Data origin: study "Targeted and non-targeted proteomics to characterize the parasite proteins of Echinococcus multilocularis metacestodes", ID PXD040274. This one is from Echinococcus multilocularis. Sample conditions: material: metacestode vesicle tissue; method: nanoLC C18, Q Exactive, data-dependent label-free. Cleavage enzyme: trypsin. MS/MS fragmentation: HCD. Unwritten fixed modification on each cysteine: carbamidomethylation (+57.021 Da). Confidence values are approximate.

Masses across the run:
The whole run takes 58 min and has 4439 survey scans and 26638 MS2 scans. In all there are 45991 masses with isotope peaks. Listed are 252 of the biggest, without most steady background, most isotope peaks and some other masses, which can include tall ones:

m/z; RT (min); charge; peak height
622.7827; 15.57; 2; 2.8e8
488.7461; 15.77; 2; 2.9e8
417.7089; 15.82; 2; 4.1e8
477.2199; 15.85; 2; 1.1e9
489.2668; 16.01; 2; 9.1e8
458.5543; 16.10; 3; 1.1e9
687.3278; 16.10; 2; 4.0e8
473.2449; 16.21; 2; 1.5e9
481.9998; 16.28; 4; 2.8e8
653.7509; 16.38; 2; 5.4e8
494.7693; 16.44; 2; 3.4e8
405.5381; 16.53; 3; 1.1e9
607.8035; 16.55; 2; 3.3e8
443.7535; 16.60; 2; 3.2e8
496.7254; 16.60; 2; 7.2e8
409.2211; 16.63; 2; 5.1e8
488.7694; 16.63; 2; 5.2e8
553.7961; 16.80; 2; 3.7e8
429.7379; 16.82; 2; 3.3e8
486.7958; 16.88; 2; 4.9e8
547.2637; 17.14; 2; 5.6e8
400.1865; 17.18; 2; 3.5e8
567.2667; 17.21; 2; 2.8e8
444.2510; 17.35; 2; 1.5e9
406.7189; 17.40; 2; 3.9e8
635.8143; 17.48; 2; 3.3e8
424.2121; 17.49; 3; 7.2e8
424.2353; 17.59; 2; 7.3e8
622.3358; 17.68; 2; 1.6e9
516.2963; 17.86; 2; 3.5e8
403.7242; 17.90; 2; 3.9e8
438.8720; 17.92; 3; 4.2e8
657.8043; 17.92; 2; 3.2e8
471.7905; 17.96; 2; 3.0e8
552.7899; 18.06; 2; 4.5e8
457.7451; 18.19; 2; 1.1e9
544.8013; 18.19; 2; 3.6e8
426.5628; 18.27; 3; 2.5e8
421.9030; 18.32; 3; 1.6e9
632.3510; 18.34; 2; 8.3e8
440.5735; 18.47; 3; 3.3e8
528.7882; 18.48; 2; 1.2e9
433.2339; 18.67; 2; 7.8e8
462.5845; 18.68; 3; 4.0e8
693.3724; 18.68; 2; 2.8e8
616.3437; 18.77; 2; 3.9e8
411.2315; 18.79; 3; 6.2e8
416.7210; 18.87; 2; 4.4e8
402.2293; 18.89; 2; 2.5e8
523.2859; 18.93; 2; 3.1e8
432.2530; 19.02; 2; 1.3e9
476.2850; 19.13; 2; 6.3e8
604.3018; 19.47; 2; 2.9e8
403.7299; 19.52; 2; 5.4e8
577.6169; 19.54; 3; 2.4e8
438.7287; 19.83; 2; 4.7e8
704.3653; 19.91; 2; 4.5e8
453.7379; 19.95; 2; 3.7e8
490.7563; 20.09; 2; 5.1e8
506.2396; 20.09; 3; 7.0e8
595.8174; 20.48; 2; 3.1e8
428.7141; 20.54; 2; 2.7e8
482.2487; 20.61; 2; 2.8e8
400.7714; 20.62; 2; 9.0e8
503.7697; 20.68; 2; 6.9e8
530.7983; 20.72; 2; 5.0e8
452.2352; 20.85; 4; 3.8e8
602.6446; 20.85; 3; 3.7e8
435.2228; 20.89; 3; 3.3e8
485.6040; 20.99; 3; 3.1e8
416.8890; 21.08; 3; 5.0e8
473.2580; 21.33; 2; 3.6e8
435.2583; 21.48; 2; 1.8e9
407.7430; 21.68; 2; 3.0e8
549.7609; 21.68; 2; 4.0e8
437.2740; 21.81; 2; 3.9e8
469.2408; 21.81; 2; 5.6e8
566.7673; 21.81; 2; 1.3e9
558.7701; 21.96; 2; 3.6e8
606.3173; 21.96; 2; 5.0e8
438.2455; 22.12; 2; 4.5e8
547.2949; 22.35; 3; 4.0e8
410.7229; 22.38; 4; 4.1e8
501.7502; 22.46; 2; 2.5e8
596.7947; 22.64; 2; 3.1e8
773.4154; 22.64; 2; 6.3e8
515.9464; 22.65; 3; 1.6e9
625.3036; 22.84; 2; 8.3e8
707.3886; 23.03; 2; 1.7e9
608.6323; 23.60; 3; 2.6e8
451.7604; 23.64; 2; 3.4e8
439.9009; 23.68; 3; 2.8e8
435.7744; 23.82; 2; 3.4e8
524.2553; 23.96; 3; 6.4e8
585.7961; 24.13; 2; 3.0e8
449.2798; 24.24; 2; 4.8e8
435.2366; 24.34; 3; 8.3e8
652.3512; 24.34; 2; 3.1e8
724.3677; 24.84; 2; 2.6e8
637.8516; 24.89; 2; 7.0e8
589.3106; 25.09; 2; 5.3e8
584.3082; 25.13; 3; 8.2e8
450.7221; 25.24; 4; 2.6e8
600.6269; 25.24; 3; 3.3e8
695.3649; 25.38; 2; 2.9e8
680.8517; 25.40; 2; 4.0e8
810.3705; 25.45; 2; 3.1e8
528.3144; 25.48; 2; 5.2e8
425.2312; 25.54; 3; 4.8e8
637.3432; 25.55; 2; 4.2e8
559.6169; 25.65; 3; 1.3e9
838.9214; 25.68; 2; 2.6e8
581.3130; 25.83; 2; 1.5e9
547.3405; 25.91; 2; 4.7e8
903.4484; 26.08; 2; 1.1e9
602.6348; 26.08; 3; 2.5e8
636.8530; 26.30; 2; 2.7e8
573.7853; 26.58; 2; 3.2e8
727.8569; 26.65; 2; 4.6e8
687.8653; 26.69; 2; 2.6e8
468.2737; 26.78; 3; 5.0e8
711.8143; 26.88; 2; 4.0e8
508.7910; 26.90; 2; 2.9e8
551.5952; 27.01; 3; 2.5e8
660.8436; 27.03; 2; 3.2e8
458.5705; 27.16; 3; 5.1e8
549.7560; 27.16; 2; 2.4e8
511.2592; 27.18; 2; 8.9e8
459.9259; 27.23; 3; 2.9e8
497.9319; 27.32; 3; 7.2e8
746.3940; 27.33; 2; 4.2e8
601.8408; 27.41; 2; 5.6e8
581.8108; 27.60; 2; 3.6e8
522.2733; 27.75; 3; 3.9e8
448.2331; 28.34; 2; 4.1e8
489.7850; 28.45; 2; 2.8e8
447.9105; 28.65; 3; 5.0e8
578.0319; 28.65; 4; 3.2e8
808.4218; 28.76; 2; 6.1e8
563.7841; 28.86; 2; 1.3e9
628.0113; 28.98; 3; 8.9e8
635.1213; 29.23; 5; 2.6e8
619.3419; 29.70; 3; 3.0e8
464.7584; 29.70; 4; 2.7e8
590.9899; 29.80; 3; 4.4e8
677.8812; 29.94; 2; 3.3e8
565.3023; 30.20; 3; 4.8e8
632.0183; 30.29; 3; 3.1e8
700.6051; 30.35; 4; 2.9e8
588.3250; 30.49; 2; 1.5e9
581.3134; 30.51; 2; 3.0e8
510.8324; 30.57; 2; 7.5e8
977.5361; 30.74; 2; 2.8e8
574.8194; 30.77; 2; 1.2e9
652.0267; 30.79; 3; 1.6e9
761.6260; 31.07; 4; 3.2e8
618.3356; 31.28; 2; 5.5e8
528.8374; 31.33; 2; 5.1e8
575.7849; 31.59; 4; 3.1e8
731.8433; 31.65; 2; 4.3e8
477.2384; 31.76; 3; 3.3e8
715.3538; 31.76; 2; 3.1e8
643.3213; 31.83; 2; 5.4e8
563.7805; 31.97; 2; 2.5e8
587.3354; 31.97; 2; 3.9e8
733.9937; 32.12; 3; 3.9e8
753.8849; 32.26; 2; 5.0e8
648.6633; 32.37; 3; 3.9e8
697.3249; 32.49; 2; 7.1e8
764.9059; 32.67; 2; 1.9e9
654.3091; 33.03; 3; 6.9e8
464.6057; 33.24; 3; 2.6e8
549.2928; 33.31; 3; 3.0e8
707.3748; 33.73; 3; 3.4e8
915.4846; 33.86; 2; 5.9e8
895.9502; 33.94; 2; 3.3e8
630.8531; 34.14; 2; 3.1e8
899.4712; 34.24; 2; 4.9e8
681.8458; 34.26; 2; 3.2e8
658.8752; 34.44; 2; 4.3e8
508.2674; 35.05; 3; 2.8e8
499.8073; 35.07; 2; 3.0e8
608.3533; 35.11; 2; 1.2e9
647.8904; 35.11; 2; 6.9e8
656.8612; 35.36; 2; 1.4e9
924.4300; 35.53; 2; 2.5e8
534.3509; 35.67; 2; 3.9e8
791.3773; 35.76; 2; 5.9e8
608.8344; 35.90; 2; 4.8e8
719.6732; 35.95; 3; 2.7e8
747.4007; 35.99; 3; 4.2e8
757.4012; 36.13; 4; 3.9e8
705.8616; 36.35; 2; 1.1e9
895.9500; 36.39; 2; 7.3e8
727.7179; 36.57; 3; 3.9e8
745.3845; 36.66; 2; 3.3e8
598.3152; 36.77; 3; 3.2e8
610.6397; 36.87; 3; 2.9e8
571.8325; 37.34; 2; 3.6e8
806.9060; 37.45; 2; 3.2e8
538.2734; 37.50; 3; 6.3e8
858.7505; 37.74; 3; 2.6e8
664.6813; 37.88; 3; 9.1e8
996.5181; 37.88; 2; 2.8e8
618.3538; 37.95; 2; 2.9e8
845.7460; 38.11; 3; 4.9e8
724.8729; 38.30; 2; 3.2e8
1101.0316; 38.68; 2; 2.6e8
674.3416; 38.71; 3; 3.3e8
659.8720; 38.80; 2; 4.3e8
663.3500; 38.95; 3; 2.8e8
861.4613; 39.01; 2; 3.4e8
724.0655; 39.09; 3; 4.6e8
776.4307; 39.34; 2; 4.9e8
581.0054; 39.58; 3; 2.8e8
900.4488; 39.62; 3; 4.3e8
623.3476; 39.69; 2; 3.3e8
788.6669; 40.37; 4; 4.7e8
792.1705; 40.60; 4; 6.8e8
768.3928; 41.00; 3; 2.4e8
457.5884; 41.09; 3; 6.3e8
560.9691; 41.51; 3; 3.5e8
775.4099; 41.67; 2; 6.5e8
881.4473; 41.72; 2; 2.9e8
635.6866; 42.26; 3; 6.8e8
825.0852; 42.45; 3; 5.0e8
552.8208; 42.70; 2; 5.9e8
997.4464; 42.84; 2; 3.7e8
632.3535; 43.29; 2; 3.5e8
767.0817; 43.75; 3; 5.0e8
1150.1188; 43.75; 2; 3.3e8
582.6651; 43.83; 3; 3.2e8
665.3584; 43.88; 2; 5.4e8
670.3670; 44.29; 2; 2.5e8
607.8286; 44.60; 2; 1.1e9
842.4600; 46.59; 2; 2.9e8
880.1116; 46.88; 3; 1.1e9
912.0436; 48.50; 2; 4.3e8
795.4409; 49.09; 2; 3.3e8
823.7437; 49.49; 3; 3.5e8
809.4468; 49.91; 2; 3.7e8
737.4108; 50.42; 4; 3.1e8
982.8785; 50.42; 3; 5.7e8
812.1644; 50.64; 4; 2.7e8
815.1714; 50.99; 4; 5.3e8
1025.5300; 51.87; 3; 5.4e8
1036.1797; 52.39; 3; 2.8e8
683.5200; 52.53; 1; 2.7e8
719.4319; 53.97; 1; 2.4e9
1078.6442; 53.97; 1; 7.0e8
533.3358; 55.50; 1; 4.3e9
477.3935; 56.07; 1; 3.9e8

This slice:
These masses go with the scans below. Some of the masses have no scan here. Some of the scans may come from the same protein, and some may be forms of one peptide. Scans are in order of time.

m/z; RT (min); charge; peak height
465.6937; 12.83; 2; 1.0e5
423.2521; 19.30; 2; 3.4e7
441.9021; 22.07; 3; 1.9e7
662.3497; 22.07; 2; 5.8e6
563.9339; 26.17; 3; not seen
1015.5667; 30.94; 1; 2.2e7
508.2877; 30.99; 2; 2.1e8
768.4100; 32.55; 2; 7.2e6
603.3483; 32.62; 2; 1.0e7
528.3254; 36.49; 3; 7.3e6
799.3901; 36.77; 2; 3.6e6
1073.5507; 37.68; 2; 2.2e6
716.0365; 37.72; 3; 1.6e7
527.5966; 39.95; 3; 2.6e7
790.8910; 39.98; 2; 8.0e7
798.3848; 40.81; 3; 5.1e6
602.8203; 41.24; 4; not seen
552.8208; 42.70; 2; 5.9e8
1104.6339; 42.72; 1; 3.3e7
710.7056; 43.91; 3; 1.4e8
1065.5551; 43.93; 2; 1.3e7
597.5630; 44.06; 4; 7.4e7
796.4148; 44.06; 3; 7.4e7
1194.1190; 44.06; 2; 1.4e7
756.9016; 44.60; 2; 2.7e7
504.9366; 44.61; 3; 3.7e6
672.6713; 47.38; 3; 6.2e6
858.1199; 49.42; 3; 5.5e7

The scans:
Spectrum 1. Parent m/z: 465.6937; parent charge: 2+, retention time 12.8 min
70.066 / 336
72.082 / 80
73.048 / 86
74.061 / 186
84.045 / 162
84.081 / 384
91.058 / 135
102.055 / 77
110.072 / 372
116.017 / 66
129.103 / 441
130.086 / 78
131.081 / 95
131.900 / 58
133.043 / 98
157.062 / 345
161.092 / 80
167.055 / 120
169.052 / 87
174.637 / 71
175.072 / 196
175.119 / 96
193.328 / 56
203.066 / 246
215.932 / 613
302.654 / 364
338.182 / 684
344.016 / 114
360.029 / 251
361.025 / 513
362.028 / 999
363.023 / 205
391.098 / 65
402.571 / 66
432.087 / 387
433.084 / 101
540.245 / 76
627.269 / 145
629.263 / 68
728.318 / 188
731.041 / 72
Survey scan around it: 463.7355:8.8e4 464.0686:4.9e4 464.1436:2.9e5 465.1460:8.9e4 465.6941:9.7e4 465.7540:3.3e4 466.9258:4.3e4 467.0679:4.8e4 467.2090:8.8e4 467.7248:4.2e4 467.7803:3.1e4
Suggested sequence: SDTSSDYR (very strong, 99%)
Protein: Annexin (EmuJ_000041300, A0A087VX61)
Fragment annotation: 338.182 [y2], 203.066 [b2], 175.072 [a2], 728.318 [y6], 74.061 [imm T], 627.269 [y5], 175.119 [y1], 540.245 [y4]

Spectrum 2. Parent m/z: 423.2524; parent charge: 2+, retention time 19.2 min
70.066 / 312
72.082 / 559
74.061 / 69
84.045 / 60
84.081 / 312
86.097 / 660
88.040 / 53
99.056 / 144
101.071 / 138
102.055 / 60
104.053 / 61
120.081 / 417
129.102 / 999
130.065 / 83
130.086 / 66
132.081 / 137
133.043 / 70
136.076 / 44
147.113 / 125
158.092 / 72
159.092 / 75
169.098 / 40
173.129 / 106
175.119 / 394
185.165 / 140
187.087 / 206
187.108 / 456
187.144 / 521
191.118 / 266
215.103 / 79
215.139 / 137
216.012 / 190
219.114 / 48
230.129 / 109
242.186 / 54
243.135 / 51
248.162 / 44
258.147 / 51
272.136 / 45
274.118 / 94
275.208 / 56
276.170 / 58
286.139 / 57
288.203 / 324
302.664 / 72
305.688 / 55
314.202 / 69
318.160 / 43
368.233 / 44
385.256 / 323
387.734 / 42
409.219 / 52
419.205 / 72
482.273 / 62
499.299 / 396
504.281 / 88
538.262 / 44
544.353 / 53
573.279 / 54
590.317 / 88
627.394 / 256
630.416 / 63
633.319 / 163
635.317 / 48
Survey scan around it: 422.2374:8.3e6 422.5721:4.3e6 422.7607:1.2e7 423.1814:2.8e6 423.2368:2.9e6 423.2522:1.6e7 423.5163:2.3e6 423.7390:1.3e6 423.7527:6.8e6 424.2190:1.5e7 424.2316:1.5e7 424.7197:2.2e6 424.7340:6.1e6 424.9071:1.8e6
Suggested sequence: AFKNPLR (strong, 95%)
Protein: Annexin (EmuJ_000041300, A0A087VX61)
Fragment annotation: 86.097 [imm L/I], 120.081 [imm F], 499.299 [y4], 175.119 [y1], 288.203 [y2], 385.256 [y3], 70.066 [imm P], 84.081 [imm K-NH3], 191.118 [a2], 627.394 [y5], 158.092 [y1-NH3], 314.202 [y5^2], 482.273 [y4-NH3], 305.688 [y5-NH3^2], 219.114 [b2], 368.233 [y3-NH3], 387.734 [y6^2]

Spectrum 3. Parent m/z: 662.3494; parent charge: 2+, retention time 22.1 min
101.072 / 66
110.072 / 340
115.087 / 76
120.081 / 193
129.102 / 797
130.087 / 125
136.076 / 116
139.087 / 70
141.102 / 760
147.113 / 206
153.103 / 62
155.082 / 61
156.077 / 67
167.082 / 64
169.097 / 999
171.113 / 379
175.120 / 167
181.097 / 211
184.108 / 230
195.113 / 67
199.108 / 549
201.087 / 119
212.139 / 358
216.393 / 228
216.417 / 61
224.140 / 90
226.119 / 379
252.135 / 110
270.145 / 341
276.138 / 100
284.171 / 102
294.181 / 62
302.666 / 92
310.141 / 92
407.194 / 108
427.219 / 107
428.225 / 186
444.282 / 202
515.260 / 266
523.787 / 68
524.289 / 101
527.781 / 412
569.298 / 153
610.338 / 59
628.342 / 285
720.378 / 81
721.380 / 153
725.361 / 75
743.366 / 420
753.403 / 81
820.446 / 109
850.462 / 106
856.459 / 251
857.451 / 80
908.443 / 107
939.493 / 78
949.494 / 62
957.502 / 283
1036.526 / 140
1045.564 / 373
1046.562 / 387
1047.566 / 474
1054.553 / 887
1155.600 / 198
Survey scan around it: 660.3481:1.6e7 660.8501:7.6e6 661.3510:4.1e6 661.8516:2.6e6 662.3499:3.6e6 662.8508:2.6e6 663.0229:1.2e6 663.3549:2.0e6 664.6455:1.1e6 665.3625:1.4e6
Suggested sequence: APTPTLDLSSGHK (very strong, 99%)
Protein: Aldo keto reductase (EmuJ_000155500, A0A087VZE3)
Fragment annotation: 169.097 [b2], 1054.553 [y10], 129.102 [y1-H2O], 141.102 [a2], 199.108 [PT internal], 743.366 [y7], 527.781 [y10^2], 171.113 [PT-CO internal], 270.145 [b3], 110.072 [imm H], 628.342 [y6], 957.502 [y9], 515.260 [y5], 856.459 [y8], 181.097 [PT-H2O internal], 147.113 [y1], 1155.600 [y11], 428.225 [y4], 569.298 [y11-H2O^2], 130.087 [y1-NH3], 252.135 [b3-H2O], 427.219 [PTLD internal], 284.171 [y2], 939.493 [y9-H2O], 725.361 [y7-H2O]

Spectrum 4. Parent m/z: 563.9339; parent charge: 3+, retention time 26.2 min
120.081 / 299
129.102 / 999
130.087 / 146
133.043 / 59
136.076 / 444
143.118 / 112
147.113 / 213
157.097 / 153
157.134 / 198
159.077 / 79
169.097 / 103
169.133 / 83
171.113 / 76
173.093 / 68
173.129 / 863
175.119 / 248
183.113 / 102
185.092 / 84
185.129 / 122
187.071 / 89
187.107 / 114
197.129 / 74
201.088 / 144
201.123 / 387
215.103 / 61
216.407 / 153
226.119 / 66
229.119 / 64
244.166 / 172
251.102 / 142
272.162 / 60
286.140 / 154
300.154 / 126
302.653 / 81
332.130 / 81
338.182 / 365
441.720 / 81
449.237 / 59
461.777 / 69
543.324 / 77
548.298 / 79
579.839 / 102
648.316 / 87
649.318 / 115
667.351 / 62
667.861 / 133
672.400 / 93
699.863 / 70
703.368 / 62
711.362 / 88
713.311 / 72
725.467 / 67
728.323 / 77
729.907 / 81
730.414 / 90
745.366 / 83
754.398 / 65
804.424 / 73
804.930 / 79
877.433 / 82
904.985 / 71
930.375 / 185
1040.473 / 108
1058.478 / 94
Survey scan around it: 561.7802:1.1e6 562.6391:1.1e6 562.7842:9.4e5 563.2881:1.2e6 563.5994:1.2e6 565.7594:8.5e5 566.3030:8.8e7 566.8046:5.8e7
Suggested sequence: SLAEMVKSDTSSDYR via the M+1 peak (very strong, 99%)
Protein: Annexin (EmuJ_000041300, A0A087VX61)
Fragment annotation: 173.129 [a2], 136.076 [imm Y], 201.123 [b2], 338.182 [y2], 175.119 [y1], 930.375 [y8], 244.166 [a3], 1040.473 [y9-H2O], 183.113 [b2-H2O], 1058.478 [y9], 332.130 [AEM internal], 728.323 [y6], 272.162 [b3]

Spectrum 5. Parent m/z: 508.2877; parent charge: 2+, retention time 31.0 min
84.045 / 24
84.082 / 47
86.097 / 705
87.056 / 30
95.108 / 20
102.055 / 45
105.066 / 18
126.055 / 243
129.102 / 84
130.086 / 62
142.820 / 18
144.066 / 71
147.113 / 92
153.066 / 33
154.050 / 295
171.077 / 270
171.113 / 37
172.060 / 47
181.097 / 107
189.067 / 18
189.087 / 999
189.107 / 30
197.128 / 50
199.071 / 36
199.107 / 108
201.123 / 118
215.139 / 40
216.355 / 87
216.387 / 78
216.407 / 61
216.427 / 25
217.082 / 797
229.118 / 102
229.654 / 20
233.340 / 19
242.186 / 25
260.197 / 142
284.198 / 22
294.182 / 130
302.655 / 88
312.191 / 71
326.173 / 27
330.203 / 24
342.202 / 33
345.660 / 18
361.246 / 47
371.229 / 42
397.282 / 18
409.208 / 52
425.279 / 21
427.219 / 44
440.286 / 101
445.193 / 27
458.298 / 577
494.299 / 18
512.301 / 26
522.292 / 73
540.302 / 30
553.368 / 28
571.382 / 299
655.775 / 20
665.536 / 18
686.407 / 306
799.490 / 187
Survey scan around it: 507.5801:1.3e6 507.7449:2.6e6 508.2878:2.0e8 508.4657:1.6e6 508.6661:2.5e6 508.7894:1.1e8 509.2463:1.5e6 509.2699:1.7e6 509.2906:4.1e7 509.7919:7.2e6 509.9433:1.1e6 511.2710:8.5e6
Suggested sequence: SEIDLPTLK (very strong, 99%)
Protein: Annexin (EmuJ_000041300, A0A087VX61)
Fragment annotation: 189.087 [a2], 217.082 [b2], 86.097 [imm L/I], 458.298 [y4], 686.407 [y6], 571.382 [y5], 799.490 [y7], 260.197 [y2], 294.182 [LPT-H2O internal], 201.123 [ID-CO internal], 199.107 [PT internal], 181.097 [PT-H2O internal], 229.118 [ID internal], 440.286 [y4-H2O], 147.113 [y1], 129.102 [y1-H2O], 312.191 [LPT internal], 130.086 [y1-NH3], 197.128 [TL-H2O internal], 361.246 [y3], 84.082 [imm K-NH3], 102.055 [imm E], 427.219 [DLPT internal], 215.139 [TL internal], 171.113 [PT-CO internal], 199.071 [b2-H2O], 342.202 [IDL internal], 553.368 [y5-H2O], 445.193 [b4], 326.173 [DLP internal], 242.186 [y2-H2O], 84.045 [imm E-H2O], 425.279 [LPTL internal], 229.654 [y4^2]

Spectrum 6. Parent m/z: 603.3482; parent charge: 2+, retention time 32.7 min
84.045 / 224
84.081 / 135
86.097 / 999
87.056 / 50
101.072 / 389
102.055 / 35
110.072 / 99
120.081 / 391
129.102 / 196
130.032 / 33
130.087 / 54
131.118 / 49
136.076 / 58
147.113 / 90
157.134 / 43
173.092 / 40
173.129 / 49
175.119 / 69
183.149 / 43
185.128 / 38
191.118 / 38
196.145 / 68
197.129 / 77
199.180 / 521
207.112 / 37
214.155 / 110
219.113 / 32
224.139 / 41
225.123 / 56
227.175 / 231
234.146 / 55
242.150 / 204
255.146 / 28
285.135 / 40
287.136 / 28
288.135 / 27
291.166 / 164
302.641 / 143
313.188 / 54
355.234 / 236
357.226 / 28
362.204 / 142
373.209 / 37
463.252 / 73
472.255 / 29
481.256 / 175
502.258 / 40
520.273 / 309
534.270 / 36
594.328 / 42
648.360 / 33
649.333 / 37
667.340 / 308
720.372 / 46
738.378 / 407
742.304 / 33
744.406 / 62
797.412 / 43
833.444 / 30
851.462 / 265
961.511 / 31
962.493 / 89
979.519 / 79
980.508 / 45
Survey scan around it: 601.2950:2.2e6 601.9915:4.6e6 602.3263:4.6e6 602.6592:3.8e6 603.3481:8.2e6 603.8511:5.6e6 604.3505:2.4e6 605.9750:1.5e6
Suggested sequence: ILQLAFGTAGSK (very strong, 99%)
Protein: Aldo keto reductase (EmuJ_000155500, A0A087VZE3)
Fragment annotation: 86.097 [imm L/I], 199.180 [a2], 738.378 [y8], 120.081 [imm F], 101.072 [imm Q], 520.273 [y6], 667.340 [y7], 851.462 [y9], 355.234 [b3], 227.175 [b2], 84.045 [imm Q-NH3], 242.150 [LQ internal], 129.102 [y1-H2O], 481.256 [y10-H2O^2], 291.166 [y3], 362.204 [y4], 84.081 [imm K-NH3], 214.155 [LQ-CO internal], 147.113 [y1], 962.493 [y10-NH3], 979.519 [y10], 463.252 [y5], 234.146 [y2], 313.188 [QLA internal], 130.087 [y1-NH3], 720.372 [y8-H2O], 157.134 [LA-CO internal], 173.092 [TA internal], 502.258 [y6-H2O], 185.128 [LA internal], 191.118 [AF-CO internal], 649.333 [y7-H2O], 219.113 [AF internal], 961.511 [y10-H2O], 833.444 [y9-H2O], 287.136 [GTAG internal]

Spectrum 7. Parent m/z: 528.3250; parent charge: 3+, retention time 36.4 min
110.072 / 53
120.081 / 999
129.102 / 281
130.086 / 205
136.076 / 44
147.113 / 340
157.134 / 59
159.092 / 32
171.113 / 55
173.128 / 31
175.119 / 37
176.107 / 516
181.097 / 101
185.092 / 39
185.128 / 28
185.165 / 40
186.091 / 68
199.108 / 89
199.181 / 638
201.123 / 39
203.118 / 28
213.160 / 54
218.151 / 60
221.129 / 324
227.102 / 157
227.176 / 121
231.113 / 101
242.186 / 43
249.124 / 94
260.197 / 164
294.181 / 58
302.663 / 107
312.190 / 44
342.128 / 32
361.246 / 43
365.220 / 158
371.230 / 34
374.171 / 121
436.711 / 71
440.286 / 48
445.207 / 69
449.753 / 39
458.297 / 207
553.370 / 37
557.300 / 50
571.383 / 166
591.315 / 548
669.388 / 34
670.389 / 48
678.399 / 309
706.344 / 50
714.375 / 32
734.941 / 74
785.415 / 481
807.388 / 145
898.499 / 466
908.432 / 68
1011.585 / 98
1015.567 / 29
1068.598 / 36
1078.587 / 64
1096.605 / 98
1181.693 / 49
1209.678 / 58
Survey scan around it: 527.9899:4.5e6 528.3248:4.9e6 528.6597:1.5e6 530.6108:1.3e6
Suggested sequence: IIAIRSEIDLPTLK via the M+1 peak (moderate, 65%); or IIAIRSEDILPTLK via the M+1 peak (very weak, 35%)
Protein: Annexin (EmuJ_000041300, A0A087VX61), if the peptide is right
Fragment annotation (top candidate): 199.181 [a2], 147.113 [y1], 678.399 [y12^2], 129.102 [y1-H2O], 458.297 [y4], 130.086 [y1-NH3], 571.383 [y5], 260.197 [y2], 227.176 [b2], 1011.585 [b9], 734.941 [y13^2], 294.181 [LPT-H2O internal], 670.389 [y6-NH3 iso1], 440.286 [y4-H2O], 312.190 [LPT internal], 361.246 [y3], 242.186 [y2-H2O], 553.370 [y5-H2O], 669.388 [y6-NH3], 1015.567 [y9]

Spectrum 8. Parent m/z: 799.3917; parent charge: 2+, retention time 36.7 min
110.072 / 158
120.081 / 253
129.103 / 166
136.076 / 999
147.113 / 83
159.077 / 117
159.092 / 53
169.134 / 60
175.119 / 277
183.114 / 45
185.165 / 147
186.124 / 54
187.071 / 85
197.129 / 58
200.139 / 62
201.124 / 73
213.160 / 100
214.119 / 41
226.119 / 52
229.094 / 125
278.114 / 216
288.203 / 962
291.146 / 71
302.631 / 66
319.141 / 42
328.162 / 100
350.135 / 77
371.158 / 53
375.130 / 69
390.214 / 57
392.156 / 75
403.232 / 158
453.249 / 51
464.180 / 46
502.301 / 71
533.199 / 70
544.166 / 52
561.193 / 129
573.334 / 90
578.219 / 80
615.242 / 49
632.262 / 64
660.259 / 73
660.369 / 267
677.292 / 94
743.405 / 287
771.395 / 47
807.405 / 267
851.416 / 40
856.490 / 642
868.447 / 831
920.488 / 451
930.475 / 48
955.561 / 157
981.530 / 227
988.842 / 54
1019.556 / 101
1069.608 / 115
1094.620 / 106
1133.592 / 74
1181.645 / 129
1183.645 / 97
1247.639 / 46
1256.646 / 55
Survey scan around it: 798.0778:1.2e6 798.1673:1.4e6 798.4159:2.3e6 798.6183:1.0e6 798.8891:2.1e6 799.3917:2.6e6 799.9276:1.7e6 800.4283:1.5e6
Suggested sequence: DAYNNVIM[+15.9949]SAVDLR via the M+1 peak (very strong, 99%)
Protein: Annexin (EmuJ_000041300, A0A087VX61)
Fragment annotation: 136.076 [imm Y], 288.203 [y2], 856.490 [y8-CH4SO], 920.488 [y8], 743.405 [y7-CH4SO], 175.119 [y1], 660.369 [y6], 807.405 [y7], 278.114 [YN internal], 403.232 [y3], 955.561 [y9-CH4SO], 185.165 [VI-CO internal], 561.193 [b5-NH3], 229.094 [NN internal], 159.077 [a2], 1069.608 [y10-CH4SO], 1019.556 [y9], 328.162 [NNV internal], 213.160 [VI internal], 1183.645 [y11-CH4SO], 677.292 [b6], 573.334 [y5], 187.071 [b2], 578.219 [b5], 350.135 [b3], 392.156 [YNN internal], 1133.592 [y10], 660.259 [b6-NH3], 502.301 [y4], 186.124 [NV-CO internal], 1247.639 [y11], 464.180 [b4], 214.119 [NV internal]

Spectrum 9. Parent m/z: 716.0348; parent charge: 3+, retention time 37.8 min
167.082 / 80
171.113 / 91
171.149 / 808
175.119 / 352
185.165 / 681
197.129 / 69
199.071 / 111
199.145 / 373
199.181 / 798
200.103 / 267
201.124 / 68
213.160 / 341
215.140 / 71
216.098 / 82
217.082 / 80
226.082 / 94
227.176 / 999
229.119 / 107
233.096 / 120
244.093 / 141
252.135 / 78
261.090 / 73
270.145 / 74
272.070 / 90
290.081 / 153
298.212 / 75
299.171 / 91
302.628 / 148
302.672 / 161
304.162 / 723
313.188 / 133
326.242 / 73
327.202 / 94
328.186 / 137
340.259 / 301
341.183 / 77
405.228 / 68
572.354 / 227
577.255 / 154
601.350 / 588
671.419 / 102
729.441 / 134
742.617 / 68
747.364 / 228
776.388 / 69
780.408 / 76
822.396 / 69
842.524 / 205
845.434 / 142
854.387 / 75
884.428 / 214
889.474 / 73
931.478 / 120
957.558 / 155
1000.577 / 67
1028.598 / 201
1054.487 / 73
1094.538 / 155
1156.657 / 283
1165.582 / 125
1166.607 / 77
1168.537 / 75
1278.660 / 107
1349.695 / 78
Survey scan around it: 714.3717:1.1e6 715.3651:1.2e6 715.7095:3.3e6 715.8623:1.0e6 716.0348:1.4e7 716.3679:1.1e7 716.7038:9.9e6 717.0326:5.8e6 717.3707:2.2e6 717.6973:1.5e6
Suggested sequence: LLLVAQLYNSM[+15.9949]HGLGTDER (strong, 95%)
Protein: Annexin (EmuJ_000041300, A0A087VX61)
Fragment annotation: 227.176 [b2], 199.181 [a2], 304.162 [y2], 175.119 [y1], 340.259 [b3], 747.364 [y7], 884.428 [y8], 577.255 [y5], 313.188 [AQL internal], 299.171 [VAQ internal], 854.387 [y15^2], 1168.537 [y11-CH4SO], 1054.487 [y10-CH4SO], 326.242 [LLV internal], 822.396 [y15-CH4SO^2]
Probably mixed in: VVEMECEIQADLKPVMVR/3 at m/z 716.03, with 199.145 [b2], 328.186 [b3], 405.228 [y3], 601.350 [y5], 729.441 [y6], 842.524 [y7], 957.558 [y8], 1028.598 [y9], 1156.657 [y10]

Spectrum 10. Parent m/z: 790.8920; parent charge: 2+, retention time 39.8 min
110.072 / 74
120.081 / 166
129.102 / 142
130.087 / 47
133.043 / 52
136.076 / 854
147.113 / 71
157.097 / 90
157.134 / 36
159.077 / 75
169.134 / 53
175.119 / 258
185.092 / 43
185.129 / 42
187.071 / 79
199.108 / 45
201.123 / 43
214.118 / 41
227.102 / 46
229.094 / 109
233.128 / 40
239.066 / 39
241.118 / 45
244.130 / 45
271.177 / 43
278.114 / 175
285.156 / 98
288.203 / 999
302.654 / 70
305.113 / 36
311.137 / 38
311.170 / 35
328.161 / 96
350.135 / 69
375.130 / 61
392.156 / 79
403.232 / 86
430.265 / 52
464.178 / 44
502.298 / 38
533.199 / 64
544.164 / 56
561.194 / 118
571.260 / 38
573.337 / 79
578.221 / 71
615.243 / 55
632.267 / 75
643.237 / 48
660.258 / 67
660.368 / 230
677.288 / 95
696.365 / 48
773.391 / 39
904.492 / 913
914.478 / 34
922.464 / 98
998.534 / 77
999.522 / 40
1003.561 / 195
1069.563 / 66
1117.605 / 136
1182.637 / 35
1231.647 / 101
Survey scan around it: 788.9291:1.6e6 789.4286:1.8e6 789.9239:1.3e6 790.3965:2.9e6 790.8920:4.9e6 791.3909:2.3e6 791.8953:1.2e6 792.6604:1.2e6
Suggested sequence: DAYNNVIMSAVDLR (very strong, 99%)
Protein: Annexin (EmuJ_000041300, A0A087VX61)
Fragment annotation: 288.203 [y2], 904.492 [y8], 136.076 [imm Y], 175.119 [y1], 660.368 [y6], 1003.561 [y9], 278.114 [YN internal], 1117.605 [y10], 561.194 [b5-NH3], 229.094 [NN internal], 1231.647 [y11], 328.161 [NNV internal], 677.288 [b6], 403.232 [y3], 187.071 [b2], 392.156 [YNN internal], 573.337 [y5], 159.077 [a2], 578.221 [b5], 350.135 [b3], 660.258 [b6-NH3], 464.178 [b4], 271.177 [y2-NH3], 214.118 [NV internal], 773.391 [y7-H2O], 502.298 [y4]

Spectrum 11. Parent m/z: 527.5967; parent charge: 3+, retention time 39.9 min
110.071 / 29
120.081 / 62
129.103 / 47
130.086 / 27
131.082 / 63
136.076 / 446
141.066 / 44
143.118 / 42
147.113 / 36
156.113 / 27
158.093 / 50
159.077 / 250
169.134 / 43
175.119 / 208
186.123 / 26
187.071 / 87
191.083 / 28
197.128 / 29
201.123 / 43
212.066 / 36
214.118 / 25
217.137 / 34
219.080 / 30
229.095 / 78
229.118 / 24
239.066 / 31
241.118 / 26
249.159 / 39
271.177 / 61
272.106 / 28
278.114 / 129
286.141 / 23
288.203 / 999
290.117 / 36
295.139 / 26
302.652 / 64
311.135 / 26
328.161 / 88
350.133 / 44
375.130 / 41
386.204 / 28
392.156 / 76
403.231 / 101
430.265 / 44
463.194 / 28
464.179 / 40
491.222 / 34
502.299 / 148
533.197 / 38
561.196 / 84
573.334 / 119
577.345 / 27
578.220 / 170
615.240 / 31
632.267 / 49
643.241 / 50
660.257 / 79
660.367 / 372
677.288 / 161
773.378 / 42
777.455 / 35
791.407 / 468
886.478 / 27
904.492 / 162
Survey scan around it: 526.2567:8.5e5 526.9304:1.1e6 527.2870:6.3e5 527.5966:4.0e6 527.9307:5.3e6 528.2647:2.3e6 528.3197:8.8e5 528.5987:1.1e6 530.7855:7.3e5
Same neutral mass as scan 10, at another charge and at about the same time. Recurring here: scan 10's b6, y1, y2, y3, y4, y5, y6 and y8.
Suggested sequence: DAYNNVIMSAVDLR (very strong, 99%)
Protein: Annexin (EmuJ_000041300, A0A087VX61)
Fragment annotation: 288.203 [y2], 791.407 [y7], 136.076 [imm Y], 660.367 [y6], 159.077 [a2], 175.119 [y1], 578.220 [b5], 904.492 [y8], 677.288 [b6], 502.299 [y4], 278.114 [YN internal], 573.334 [y5], 403.231 [y3], 328.161 [NNV internal], 187.071 [b2], 561.196 [b5-NH3], 660.257 [b6-NH3], 229.095 [NN internal], 392.156 [YNN internal], 271.177 [y2-NH3], 158.093 [y1-NH3], 350.133 [b3], 201.123 [DL-CO internal], 464.179 [b4], 290.117 [MSA internal], 491.222 [YNNV internal], 219.080 [MS internal], 272.106 [MSA-H2O internal], 191.083 [MS-CO internal], 463.194 [AYNN internal], 386.204 [y3-NH3], 886.478 [y8-H2O], 186.123 [NV-CO internal], 214.118 [NV internal], 229.118 [DL internal], 286.141 [AVD internal]

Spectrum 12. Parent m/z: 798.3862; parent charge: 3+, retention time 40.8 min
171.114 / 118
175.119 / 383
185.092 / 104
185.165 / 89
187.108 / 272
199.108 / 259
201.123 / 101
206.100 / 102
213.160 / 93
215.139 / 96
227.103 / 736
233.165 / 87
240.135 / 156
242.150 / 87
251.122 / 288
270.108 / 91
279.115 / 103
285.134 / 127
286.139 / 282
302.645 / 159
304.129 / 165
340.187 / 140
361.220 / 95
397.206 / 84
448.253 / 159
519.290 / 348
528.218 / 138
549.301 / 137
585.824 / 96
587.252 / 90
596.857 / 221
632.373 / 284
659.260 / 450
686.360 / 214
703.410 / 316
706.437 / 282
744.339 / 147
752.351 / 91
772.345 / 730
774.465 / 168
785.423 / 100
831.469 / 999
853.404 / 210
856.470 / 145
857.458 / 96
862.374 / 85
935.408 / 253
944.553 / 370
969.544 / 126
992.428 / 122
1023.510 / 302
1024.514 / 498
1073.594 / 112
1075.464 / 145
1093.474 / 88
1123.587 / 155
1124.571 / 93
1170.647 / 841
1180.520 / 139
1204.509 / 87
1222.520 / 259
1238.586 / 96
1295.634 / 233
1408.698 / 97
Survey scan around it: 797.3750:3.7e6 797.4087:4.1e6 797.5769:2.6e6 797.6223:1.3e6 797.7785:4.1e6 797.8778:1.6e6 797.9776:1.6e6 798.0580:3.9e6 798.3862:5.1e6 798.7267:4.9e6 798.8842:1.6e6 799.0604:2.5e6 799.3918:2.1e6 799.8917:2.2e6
Suggested sequence: HFDGAMLYGTEPEIGAAIASSVR via the M+1 peak (strong, 90%)
Protein: Aldo keto reductase (EmuJ_000155500, A0A087VZE3)
Fragment annotation: 831.469 [y9], 1170.647 [y12], 227.103 [EP internal], 772.345 [b7], 659.260 [b6], 175.119 [y1], 944.553 [y10], 519.290 [y5], 703.410 [y7], 632.373 [y6], 187.108 [SV internal], 199.108 [EP-CO internal], 1222.520 [b11], 935.408 [b8], 448.253 [y4], 1075.464 [b10-H2O], 340.187 [PEI internal], 528.218 [b5], 285.134 [b2], 992.428 [b9], 171.114 [IG internal], 1073.594 [y11], 585.824 [y12^2], 361.220 [y3], 1093.474 [b10], 242.150 [IGA internal], 1204.509 [b11-H2O], 397.206 [PEIG internal]

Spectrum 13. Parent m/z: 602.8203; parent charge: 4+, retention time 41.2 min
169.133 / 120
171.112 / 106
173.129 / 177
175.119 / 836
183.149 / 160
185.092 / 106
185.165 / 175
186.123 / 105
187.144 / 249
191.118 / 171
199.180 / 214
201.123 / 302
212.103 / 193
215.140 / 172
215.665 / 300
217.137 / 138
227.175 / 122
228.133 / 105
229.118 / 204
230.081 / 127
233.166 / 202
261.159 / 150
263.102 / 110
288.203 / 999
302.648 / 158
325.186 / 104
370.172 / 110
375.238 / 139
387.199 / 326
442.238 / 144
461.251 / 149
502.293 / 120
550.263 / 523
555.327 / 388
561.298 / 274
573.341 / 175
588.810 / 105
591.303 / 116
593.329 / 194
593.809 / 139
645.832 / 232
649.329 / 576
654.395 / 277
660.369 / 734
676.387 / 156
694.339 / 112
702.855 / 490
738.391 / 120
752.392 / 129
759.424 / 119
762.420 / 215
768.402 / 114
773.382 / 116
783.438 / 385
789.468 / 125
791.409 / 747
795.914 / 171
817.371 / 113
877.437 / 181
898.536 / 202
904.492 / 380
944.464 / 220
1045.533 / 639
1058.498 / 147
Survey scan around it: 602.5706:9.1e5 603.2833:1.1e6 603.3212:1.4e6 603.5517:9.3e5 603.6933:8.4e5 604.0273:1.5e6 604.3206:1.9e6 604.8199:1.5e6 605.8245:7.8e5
Suggested sequence: AFKNPLRDAYNNVIMSAVDLR via the M+1 peak (very strong, 99%)
Protein: Annexin (EmuJ_000041300, A0A087VX61)
Fragment annotation: 288.203 [y2], 175.119 [y1], 791.409 [y7], 660.369 [y6], 702.855 [b12^2], 555.327 [y5-H2O], 904.492 [y8], 387.199 [y7-H2O^2], 201.123 [DL-CO internal], 645.832 [b11^2], 229.118 [DL internal], 212.103 [NP internal], 573.341 [y5], 191.118 [a2], 461.251 [b4], 752.392 [b13^2], 694.339 [b12-NH3^2], 171.112 [AV internal], 588.810 [b10^2], 325.186 [NPL internal]

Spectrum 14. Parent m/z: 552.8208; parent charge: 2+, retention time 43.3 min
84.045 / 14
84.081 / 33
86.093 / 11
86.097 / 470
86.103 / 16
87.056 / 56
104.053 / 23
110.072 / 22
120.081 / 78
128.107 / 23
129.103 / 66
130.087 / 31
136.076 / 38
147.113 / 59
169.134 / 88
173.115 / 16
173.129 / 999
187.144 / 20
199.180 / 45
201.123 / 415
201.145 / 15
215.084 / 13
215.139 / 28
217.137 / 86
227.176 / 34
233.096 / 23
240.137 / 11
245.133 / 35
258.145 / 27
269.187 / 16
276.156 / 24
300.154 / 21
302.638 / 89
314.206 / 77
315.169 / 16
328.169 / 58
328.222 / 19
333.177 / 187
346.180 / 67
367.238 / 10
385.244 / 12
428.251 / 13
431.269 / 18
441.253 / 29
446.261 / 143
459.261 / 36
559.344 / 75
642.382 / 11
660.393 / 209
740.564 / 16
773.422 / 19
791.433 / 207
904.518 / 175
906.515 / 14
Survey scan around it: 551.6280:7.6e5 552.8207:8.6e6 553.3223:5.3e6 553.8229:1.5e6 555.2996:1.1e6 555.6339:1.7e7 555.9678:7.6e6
Suggested sequence: SLLMTLLGEK (very strong, 99%)
Protein: Annexin (EmuJ_000041300, A0A087VX61)
Fragment annotation: 173.129 [a2], 86.097 [imm L/I], 201.123 [b2], 660.393 [y6], 791.433 [y7], 333.177 [y3], 904.518 [y8], 446.261 [y4], 217.137 [LM-CO internal], 314.206 [b3], 559.344 [y5], 346.180 [LMT internal], 129.103 [y1-H2O], 147.113 [y1], 328.169 [LMT-H2O internal], 199.180 [LL-CO internal], 459.261 [LLMT internal], 245.133 [LM internal], 227.176 [LL internal], 84.081 [imm K-NH3], 130.087 [y1-NH3], 215.139 [TL internal], 258.145 [y2-H2O], 276.156 [y2], 104.053 [imm M], 233.096 [MT internal], 300.154 [LGE internal], 187.144 [TL-CO internal], 328.222 [TLL internal], 773.422 [y7-H2O], 315.169 [y3-H2O], 84.045 [imm E-H2O], 215.084 [MT-H2O internal], 428.251 [y4-H2O], 385.244 [TLLG internal], 642.382 [y6-H2O]

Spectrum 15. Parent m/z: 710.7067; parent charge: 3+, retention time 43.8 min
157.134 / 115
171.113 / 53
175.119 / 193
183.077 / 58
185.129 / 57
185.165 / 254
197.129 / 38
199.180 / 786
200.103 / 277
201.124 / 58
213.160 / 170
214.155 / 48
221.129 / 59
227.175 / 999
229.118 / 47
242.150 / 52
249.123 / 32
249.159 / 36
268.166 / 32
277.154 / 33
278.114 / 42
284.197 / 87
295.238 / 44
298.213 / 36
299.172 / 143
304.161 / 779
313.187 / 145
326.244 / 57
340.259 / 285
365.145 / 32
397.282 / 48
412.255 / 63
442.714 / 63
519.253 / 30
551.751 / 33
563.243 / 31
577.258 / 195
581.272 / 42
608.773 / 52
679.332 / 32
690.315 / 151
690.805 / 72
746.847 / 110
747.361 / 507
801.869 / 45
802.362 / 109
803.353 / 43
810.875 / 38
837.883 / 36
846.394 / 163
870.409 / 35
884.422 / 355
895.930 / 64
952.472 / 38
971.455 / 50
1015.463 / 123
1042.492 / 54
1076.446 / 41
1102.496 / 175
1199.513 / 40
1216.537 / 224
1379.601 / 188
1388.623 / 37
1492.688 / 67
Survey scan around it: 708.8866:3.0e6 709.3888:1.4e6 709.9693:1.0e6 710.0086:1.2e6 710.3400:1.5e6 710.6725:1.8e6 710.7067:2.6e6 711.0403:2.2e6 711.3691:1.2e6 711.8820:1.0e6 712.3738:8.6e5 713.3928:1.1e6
Against scan 9, the neutral mass is about 15.98 Da lighter. Shared peaks include that scan's b2, b3, y1, y2, y5, y7 and y8. Moved by the same mass, divided by the ion's charge: scan 9's y15^2 to 846.394.
Suggested sequence: LLLVAQLYNSMHGLGTDER (very strong, 99%)
Protein: Annexin (EmuJ_000041300, A0A087VX61)
Fragment annotation: 227.175 [b2], 199.180 [a2], 304.161 [y2], 747.361 [y7], 884.422 [y8], 340.259 [b3], 200.103 [AQ internal], 185.165 [LV-CO internal], 1216.537 [y11], 577.258 [y5], 175.119 [y1], 1379.601 [y12], 1102.496 [y10], 213.160 [LV internal], 846.394 [y15^2], 313.187 [AQL internal], 299.172 [VAQ internal], 1015.463 [y9], 746.847 [y13^2], 802.362 [y14-NH3^2], 284.197 [LVA internal], 1492.688 [y13], 895.930 [y16^2], 442.714 [y8^2], 412.255 [LVAQ internal], 326.244 [LLV internal], 171.113 [VA internal], 608.773 [y11^2], 242.150 [QL internal], 397.282 [LLVA internal], 214.155 [QL-CO internal], 801.869 [y14-H2O^2], 278.114 [YN internal], 1199.513 [y11-NH3], 952.472 [y17^2], 810.875 [y14^2], 837.883 [y15-NH3^2], 249.159 [LY-CO internal], 277.154 [LY internal], 551.751 [y10^2], 365.145 [YNS internal], 519.253 [QLYN internal]

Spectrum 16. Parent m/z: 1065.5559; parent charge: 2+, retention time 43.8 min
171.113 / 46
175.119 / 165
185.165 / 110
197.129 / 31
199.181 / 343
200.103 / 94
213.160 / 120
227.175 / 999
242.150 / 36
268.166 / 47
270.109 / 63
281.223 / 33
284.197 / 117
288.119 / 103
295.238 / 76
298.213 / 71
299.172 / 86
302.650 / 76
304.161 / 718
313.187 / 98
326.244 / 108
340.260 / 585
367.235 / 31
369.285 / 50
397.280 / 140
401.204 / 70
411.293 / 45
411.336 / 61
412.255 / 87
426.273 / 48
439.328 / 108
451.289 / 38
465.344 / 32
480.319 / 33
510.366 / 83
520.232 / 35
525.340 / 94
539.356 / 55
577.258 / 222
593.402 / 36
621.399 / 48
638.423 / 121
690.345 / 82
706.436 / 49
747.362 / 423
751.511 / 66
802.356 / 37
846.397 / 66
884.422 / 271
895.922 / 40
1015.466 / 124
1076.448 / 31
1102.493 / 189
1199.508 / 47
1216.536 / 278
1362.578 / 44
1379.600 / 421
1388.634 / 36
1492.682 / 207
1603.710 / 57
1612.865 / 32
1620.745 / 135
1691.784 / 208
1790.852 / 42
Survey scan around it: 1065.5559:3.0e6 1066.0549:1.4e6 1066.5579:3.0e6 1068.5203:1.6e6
The same neutral mass as scan 15, in a different charge state and at about the same time. The peaks in common include scan 15's y8, y9, y10, y11, y12, y13, y15^2 and y16^2.
Suggested sequence: LLLVAQLYNSMHGLGTDER (very strong, 99%)
Protein: Annexin (EmuJ_000041300, A0A087VX61)
Fragment annotation: 227.175 [b2], 304.161 [y2], 340.260 [b3], 747.362 [y7], 1379.600 [y12], 199.181 [a2], 1216.536 [y11], 884.422 [y8], 577.258 [y5], 1691.784 [y15], 1492.682 [y13], 1102.493 [y10], 175.119 [y1], 397.280 [LLVA internal], 1620.745 [y14], 1015.466 [y9], 638.423 [b6], 213.160 [LV internal], 284.197 [LVA internal], 185.165 [LV-CO internal], 439.328 [b4], 326.244 [LLV internal], 313.187 [AQL internal], 200.103 [AQ internal], 412.255 [LVAQ internal], 299.172 [VAQ internal], 510.366 [b5], 690.345 [y6], 751.511 [b7], 846.397 [y15^2], 411.336 [a4], 1603.710 [y14-NH3], 621.399 [b6-NH3], 1199.508 [y11-NH3], 171.113 [VA internal], 1362.578 [y12-NH3], 1790.852 [y16], 895.922 [y16^2], 802.356 [y14-NH3^2], 242.150 [QL internal], 520.232 [y4]

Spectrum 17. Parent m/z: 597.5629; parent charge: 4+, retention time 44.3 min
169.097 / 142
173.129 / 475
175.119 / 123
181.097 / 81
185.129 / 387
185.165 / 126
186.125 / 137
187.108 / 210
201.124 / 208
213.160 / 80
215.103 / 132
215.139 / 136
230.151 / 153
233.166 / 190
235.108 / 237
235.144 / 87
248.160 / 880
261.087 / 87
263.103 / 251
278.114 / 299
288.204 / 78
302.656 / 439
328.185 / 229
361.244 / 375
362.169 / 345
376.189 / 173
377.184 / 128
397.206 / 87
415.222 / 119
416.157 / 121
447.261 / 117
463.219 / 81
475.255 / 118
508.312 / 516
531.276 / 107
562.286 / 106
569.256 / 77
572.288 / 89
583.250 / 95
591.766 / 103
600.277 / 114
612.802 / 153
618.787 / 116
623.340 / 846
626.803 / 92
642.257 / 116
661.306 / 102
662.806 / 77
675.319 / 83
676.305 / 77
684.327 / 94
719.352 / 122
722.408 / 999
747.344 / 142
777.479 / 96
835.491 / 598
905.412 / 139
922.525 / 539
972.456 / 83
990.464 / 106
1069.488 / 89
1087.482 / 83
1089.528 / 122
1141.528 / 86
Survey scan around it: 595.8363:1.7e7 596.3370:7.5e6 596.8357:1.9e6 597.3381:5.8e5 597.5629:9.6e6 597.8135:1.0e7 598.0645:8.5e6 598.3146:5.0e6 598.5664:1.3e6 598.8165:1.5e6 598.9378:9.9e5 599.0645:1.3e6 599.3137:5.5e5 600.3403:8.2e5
Suggested sequence: AIYDHFKDVYNVSLVDFITK (very strong, 99%)
Protein: Annexin (EmuJ_000041300, A0A087VX61)
Fragment annotation: 722.408 [y6], 248.160 [y2], 623.340 [y5], 835.491 [y7], 922.525 [y8], 508.312 [y4], 173.129 [SL-CO internal], 185.129 [b2], 361.244 [y3], 362.169 [VDF internal], 278.114 [YN internal], 263.103 [DF internal], 235.108 [DF-CO internal], 328.185 [LVD internal], 187.108 [VS internal], 201.124 [SL internal], 376.189 [DFI internal], 230.151 [y2-H2O], 169.097 [VS-H2O internal], 747.344 [b6], 215.139 [IT internal], 215.103 [DV internal], 377.184 [VYN internal], 185.165 [LV-CO internal], 1089.528 [b9], 719.352 [a6], 416.157 [YDH internal], 475.255 [LVDF internal], 600.277 [b5], 990.464 [b8], 626.803 [b10^2], 972.456 [b8-H2O], 463.219 [b4], 213.160 [LV internal]

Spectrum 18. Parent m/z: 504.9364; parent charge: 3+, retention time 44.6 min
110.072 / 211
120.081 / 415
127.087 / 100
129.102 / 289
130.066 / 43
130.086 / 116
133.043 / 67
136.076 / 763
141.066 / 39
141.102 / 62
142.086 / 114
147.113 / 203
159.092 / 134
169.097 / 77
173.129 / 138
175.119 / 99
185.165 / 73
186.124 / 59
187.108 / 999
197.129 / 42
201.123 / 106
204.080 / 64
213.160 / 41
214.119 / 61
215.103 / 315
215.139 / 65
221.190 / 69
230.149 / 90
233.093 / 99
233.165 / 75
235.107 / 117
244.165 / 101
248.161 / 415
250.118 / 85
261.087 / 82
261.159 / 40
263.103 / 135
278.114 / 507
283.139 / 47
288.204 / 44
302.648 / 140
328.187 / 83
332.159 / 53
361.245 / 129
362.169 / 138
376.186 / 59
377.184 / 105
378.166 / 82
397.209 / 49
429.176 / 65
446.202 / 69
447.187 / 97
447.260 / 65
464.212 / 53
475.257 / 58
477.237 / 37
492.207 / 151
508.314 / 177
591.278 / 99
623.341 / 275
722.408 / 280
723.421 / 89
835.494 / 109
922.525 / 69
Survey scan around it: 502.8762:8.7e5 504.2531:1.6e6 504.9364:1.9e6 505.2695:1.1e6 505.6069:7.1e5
Against scan 17, this peptide measures about 874.44 Da lighter. Recurring here: that scan's y2, y3, y4, y5, y6, y7 and y8.
Suggested sequence: DVYNVSLVDFITK (very strong, 99%)
Protein: Annexin (EmuJ_000041300, A0A087VX61)
Fragment annotation: 187.108 [a2], 136.076 [imm Y], 278.114 [YN internal], 120.081 [imm F], 248.161 [y2], 215.103 [b2], 129.102 [y1-H2O], 722.408 [y6], 623.341 [y5], 147.113 [y1], 508.314 [y4], 492.207 [b4], 173.129 [SL-CO internal], 362.169 [VDF internal], 263.103 [DF internal], 361.245 [y3], 235.107 [DF-CO internal], 130.086 [y1-NH3], 835.494 [y7], 201.123 [SL internal], 377.184 [VYN internal], 591.278 [b5], 230.149 [y2-H2O], 250.118 [YN-CO internal], 328.187 [LVD internal], 378.166 [b3], 233.165 [FI-CO internal], 185.165 [LV-CO internal], 922.525 [y8], 215.139 [IT internal], 214.119 [NV internal], 376.186 [DFI internal], 186.124 [NV-CO internal], 475.257 [LVDF internal], 464.212 [a4], 197.129 [IT-H2O internal], 213.160 [LV internal], 261.159 [FI internal], 477.237 [DFIT internal]

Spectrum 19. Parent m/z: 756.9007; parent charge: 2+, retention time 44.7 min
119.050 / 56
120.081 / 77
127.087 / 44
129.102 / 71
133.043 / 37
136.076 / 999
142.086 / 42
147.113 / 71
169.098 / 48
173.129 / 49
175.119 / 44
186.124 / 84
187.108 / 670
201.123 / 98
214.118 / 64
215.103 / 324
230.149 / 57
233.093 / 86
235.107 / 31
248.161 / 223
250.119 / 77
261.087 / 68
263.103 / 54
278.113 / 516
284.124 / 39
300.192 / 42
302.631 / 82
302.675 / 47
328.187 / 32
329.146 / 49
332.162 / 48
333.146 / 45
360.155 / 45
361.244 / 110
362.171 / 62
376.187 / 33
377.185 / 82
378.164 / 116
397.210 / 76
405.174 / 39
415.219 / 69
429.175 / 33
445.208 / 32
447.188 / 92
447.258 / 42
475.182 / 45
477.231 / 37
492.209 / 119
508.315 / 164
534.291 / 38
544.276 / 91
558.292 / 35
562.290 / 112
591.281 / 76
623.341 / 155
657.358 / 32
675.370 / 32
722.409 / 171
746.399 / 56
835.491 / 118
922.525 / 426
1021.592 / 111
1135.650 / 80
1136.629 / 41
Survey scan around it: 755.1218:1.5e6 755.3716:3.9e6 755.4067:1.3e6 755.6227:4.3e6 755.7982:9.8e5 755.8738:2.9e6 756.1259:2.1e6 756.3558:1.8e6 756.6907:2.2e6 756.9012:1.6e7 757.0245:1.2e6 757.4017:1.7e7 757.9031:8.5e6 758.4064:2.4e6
Same neutral mass as scan 18, in a different charge state and at about the same time. Recurring here: scan 18's y1, y2, y3, y4, y5, y6, y7 and y8.
Suggested sequence: DVYNVSLVDFITK (very strong, 99%)
Protein: Annexin (EmuJ_000041300, A0A087VX61)
Fragment annotation: 136.076 [imm Y], 187.108 [a2], 278.113 [YN internal], 922.525 [y8], 215.103 [b2], 248.161 [y2], 722.409 [y6], 508.315 [y4], 623.341 [y5], 492.209 [b4], 835.491 [y7], 378.164 [b3], 1021.592 [y9], 361.244 [y3], 201.123 [SL internal], 186.124 [NV-CO internal], 377.185 [VYN internal], 120.081 [imm F], 250.119 [YN-CO internal], 591.281 [b5], 147.113 [y1], 129.102 [y1-H2O], 415.219 [SLVD internal], 214.118 [NV internal], 362.171 [VDF internal], 230.149 [y2-H2O], 263.103 [DF internal], 173.129 [SL-CO internal], 360.155 [b3-H2O], 475.182 [b4-NH3], 300.192 [VSL internal], 477.231 [DFIT internal], 376.187 [DFI internal], 328.187 [LVD internal], 235.107 [DF-CO internal]

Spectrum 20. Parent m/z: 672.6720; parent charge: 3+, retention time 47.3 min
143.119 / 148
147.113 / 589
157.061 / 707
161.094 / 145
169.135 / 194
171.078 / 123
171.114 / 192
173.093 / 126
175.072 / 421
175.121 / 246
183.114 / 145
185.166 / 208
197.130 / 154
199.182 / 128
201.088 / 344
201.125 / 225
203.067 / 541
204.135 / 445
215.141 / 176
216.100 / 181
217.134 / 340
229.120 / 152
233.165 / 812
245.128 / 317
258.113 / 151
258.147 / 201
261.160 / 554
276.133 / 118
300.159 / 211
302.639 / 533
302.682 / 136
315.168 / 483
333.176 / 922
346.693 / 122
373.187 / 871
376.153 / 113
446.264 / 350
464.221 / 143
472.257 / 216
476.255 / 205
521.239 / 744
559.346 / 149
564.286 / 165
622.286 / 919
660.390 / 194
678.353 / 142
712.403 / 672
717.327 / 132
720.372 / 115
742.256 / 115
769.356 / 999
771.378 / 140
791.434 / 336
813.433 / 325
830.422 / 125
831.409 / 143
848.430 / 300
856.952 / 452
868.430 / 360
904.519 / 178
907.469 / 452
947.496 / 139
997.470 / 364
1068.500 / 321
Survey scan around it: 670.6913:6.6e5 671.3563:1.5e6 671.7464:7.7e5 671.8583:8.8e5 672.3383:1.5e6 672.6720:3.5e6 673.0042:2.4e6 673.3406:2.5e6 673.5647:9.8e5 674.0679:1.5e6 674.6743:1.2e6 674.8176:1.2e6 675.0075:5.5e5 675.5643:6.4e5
Relative to scan 14, this peptide measures about 911.37 Da heavier. Shared peaks include scan 14's y1, y3, y4, y5, y6, y7 and y8.
Suggested sequence: SDTSSDYRSLLMTLLGEK (very strong, 99%)
Protein: Annexin (EmuJ_000041300, A0A087VX61)
Fragment annotation: 333.176 [y3], 712.403 [y12^2], 147.113 [y1], 203.067 [b2], 315.168 [y3-H2O], 856.952 [y15^2], 907.469 [y16^2], 175.072 [a2], 446.264 [y4], 791.434 [y7], 813.433 [y14^2], 848.430 [y15-NH3^2], 258.147 [y2-H2O], 660.390 [y6], 904.519 [y8], 559.346 [y5]
Probably mixed in: FLSQPFQVAEVFTGMEGK/3 at m/z 672.34, with 204.135 [y2], 261.160 [b2], 464.221 [y4], 521.239 [y5], 622.286 [y6], 720.372 [b6], 769.356 [y7], 868.430 [y8], 947.496 [b8], 997.470 [y9], 1068.500 [y10]

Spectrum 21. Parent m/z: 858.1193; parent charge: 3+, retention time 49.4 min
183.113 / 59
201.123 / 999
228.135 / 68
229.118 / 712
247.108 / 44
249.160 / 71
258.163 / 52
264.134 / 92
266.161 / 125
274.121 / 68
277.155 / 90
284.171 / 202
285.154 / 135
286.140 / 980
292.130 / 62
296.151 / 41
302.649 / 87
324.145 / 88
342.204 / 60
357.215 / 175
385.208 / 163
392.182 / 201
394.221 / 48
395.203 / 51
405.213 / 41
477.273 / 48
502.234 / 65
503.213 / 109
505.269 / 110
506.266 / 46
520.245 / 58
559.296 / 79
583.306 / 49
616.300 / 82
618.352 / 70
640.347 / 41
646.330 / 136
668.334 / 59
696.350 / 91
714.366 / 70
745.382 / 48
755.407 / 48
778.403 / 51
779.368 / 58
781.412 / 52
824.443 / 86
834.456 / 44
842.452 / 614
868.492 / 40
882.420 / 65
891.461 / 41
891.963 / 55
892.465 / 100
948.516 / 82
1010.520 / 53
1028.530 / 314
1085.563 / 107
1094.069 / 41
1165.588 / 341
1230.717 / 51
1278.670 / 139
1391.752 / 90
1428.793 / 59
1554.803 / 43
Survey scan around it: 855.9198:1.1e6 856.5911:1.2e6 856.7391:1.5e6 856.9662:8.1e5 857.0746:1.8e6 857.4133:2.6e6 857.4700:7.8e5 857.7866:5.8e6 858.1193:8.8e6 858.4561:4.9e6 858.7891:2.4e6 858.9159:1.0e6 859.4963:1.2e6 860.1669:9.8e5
Suggested sequence: DLGVQYLDLYLIHWPVSFQHK via the M+1 peak (strong, 90%)
Protein: Aldo keto reductase family 1 member B4 (EmuJ_000156400, A0A087VZW9)
Fragment annotation: 201.123 [a2], 286.140 [b3], 229.118 [b2], 842.452 [y7], 1165.588 [y9], 1028.530 [y8], 284.171 [y2], 392.182 [YLD internal], 357.215 [a4], 385.208 [b4], 1278.670 [y10], 646.330 [y5], 285.154 [GVQ internal], 266.161 [y2-H2O], 505.269 [YLDL internal], 1085.563 [y17-NH3^2], 892.465 [y14^2 iso1], 264.134 [QY-CO internal], 696.350 [PVSFQH internal], 1391.752 [y11], 277.155 [YL internal], 324.145 [HW internal], 824.443 [y7-H2O], 948.516 [y15^2], 559.296 [y4], 249.160 [YL-CO internal], 228.135 [VQ internal], 292.130 [QY internal], 342.204 [LDL internal], 891.963 [y14^2], 1010.520 [y8-H2O], 395.203 [y3-NH3], 394.221 [y3-H2O], 834.456 [y13^2], 296.151 [HW-CO internal], 405.213 [QYL internal], 1094.069 [y17^2]

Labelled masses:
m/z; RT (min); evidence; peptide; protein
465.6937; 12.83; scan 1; SDTSSDYR; Annexin (A0A087VX61)
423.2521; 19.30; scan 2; AFKNPLR; Annexin (A0A087VX61)
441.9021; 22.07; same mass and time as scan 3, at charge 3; APTPTLDLSSGHK; Aldo keto reductase (A0A087VZE3)
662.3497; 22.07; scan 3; APTPTLDLSSGHK; Aldo keto reductase (A0A087VZE3)
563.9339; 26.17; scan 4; SLAEMVKSDTSSDYR via the M+1 peak; Annexin (A0A087VX61)
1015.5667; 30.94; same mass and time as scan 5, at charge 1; SEIDLPTLK; Annexin (A0A087VX61)
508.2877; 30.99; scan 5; SEIDLPTLK; Annexin (A0A087VX61)
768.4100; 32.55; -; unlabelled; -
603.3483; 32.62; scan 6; ILQLAFGTAGSK; Aldo keto reductase (A0A087VZE3)
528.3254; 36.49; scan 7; IIAIRSEIDLPTLK via the M+1 peak (uncertain); Annexin (A0A087VX61), if the peptide is right
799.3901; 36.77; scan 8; DAYNNVIM[+15.9949]SAVDLR via the M+1 peak; Annexin (A0A087VX61)
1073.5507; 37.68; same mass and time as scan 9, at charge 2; LLLVAQLYNSM[+15.9949]HGLGTDER; Annexin (A0A087VX61)
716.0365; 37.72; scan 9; LLLVAQLYNSM[+15.9949]HGLGTDER; Annexin (A0A087VX61)
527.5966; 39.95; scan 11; DAYNNVIMSAVDLR; Annexin (A0A087VX61)
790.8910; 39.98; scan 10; DAYNNVIMSAVDLR; Annexin (A0A087VX61)
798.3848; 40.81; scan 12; HFDGAMLYGTEPEIGAAIASSVR via the M+1 peak; Aldo keto reductase (A0A087VZE3)
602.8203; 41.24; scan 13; AFKNPLRDAYNNVIMSAVDLR via the M+1 peak; Annexin (A0A087VX61)
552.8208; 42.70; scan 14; SLLMTLLGEK; Annexin (A0A087VX61)
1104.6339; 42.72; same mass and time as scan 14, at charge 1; SLLMTLLGEK; Annexin (A0A087VX61)
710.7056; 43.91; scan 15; LLLVAQLYNSMHGLGTDER; Annexin (A0A087VX61)
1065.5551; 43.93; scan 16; LLLVAQLYNSMHGLGTDER; Annexin (A0A087VX61)
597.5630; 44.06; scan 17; AIYDHFKDVYNVSLVDFITK; Annexin (A0A087VX61)
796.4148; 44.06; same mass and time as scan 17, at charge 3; AIYDHFKDVYNVSLVDFITK; Annexin (A0A087VX61)
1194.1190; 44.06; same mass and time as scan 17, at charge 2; AIYDHFKDVYNVSLVDFITK; Annexin (A0A087VX61)
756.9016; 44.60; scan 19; DVYNVSLVDFITK; Annexin (A0A087VX61)
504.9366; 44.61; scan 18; DVYNVSLVDFITK; Annexin (A0A087VX61)
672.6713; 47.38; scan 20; SDTSSDYRSLLMTLLGEK; Annexin (A0A087VX61)
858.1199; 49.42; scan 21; DLGVQYLDLYLIHWPVSFQHK via the M+1 peak; Aldo keto reductase family 1 member B4 (A0A087VZW9)

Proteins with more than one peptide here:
- Scans 1, 2, 4, 5, 8, 9, 10, 11, 13, 14, 15, 16, 17, 18, 19 and 20: 11 peptides of Annexin (EmuJ_000041300, A0A087VX61). These scans cover residues 220-279, 289-297 and 307-331 of its 331 residues. Scan 7 may belong here too.
- Scans 3, 6 and 12: 3 peptides of Aldo keto reductase (EmuJ_000155500, A0A087VZE3). These scans cover residues 23-47 and 64-86 of its 169 residues.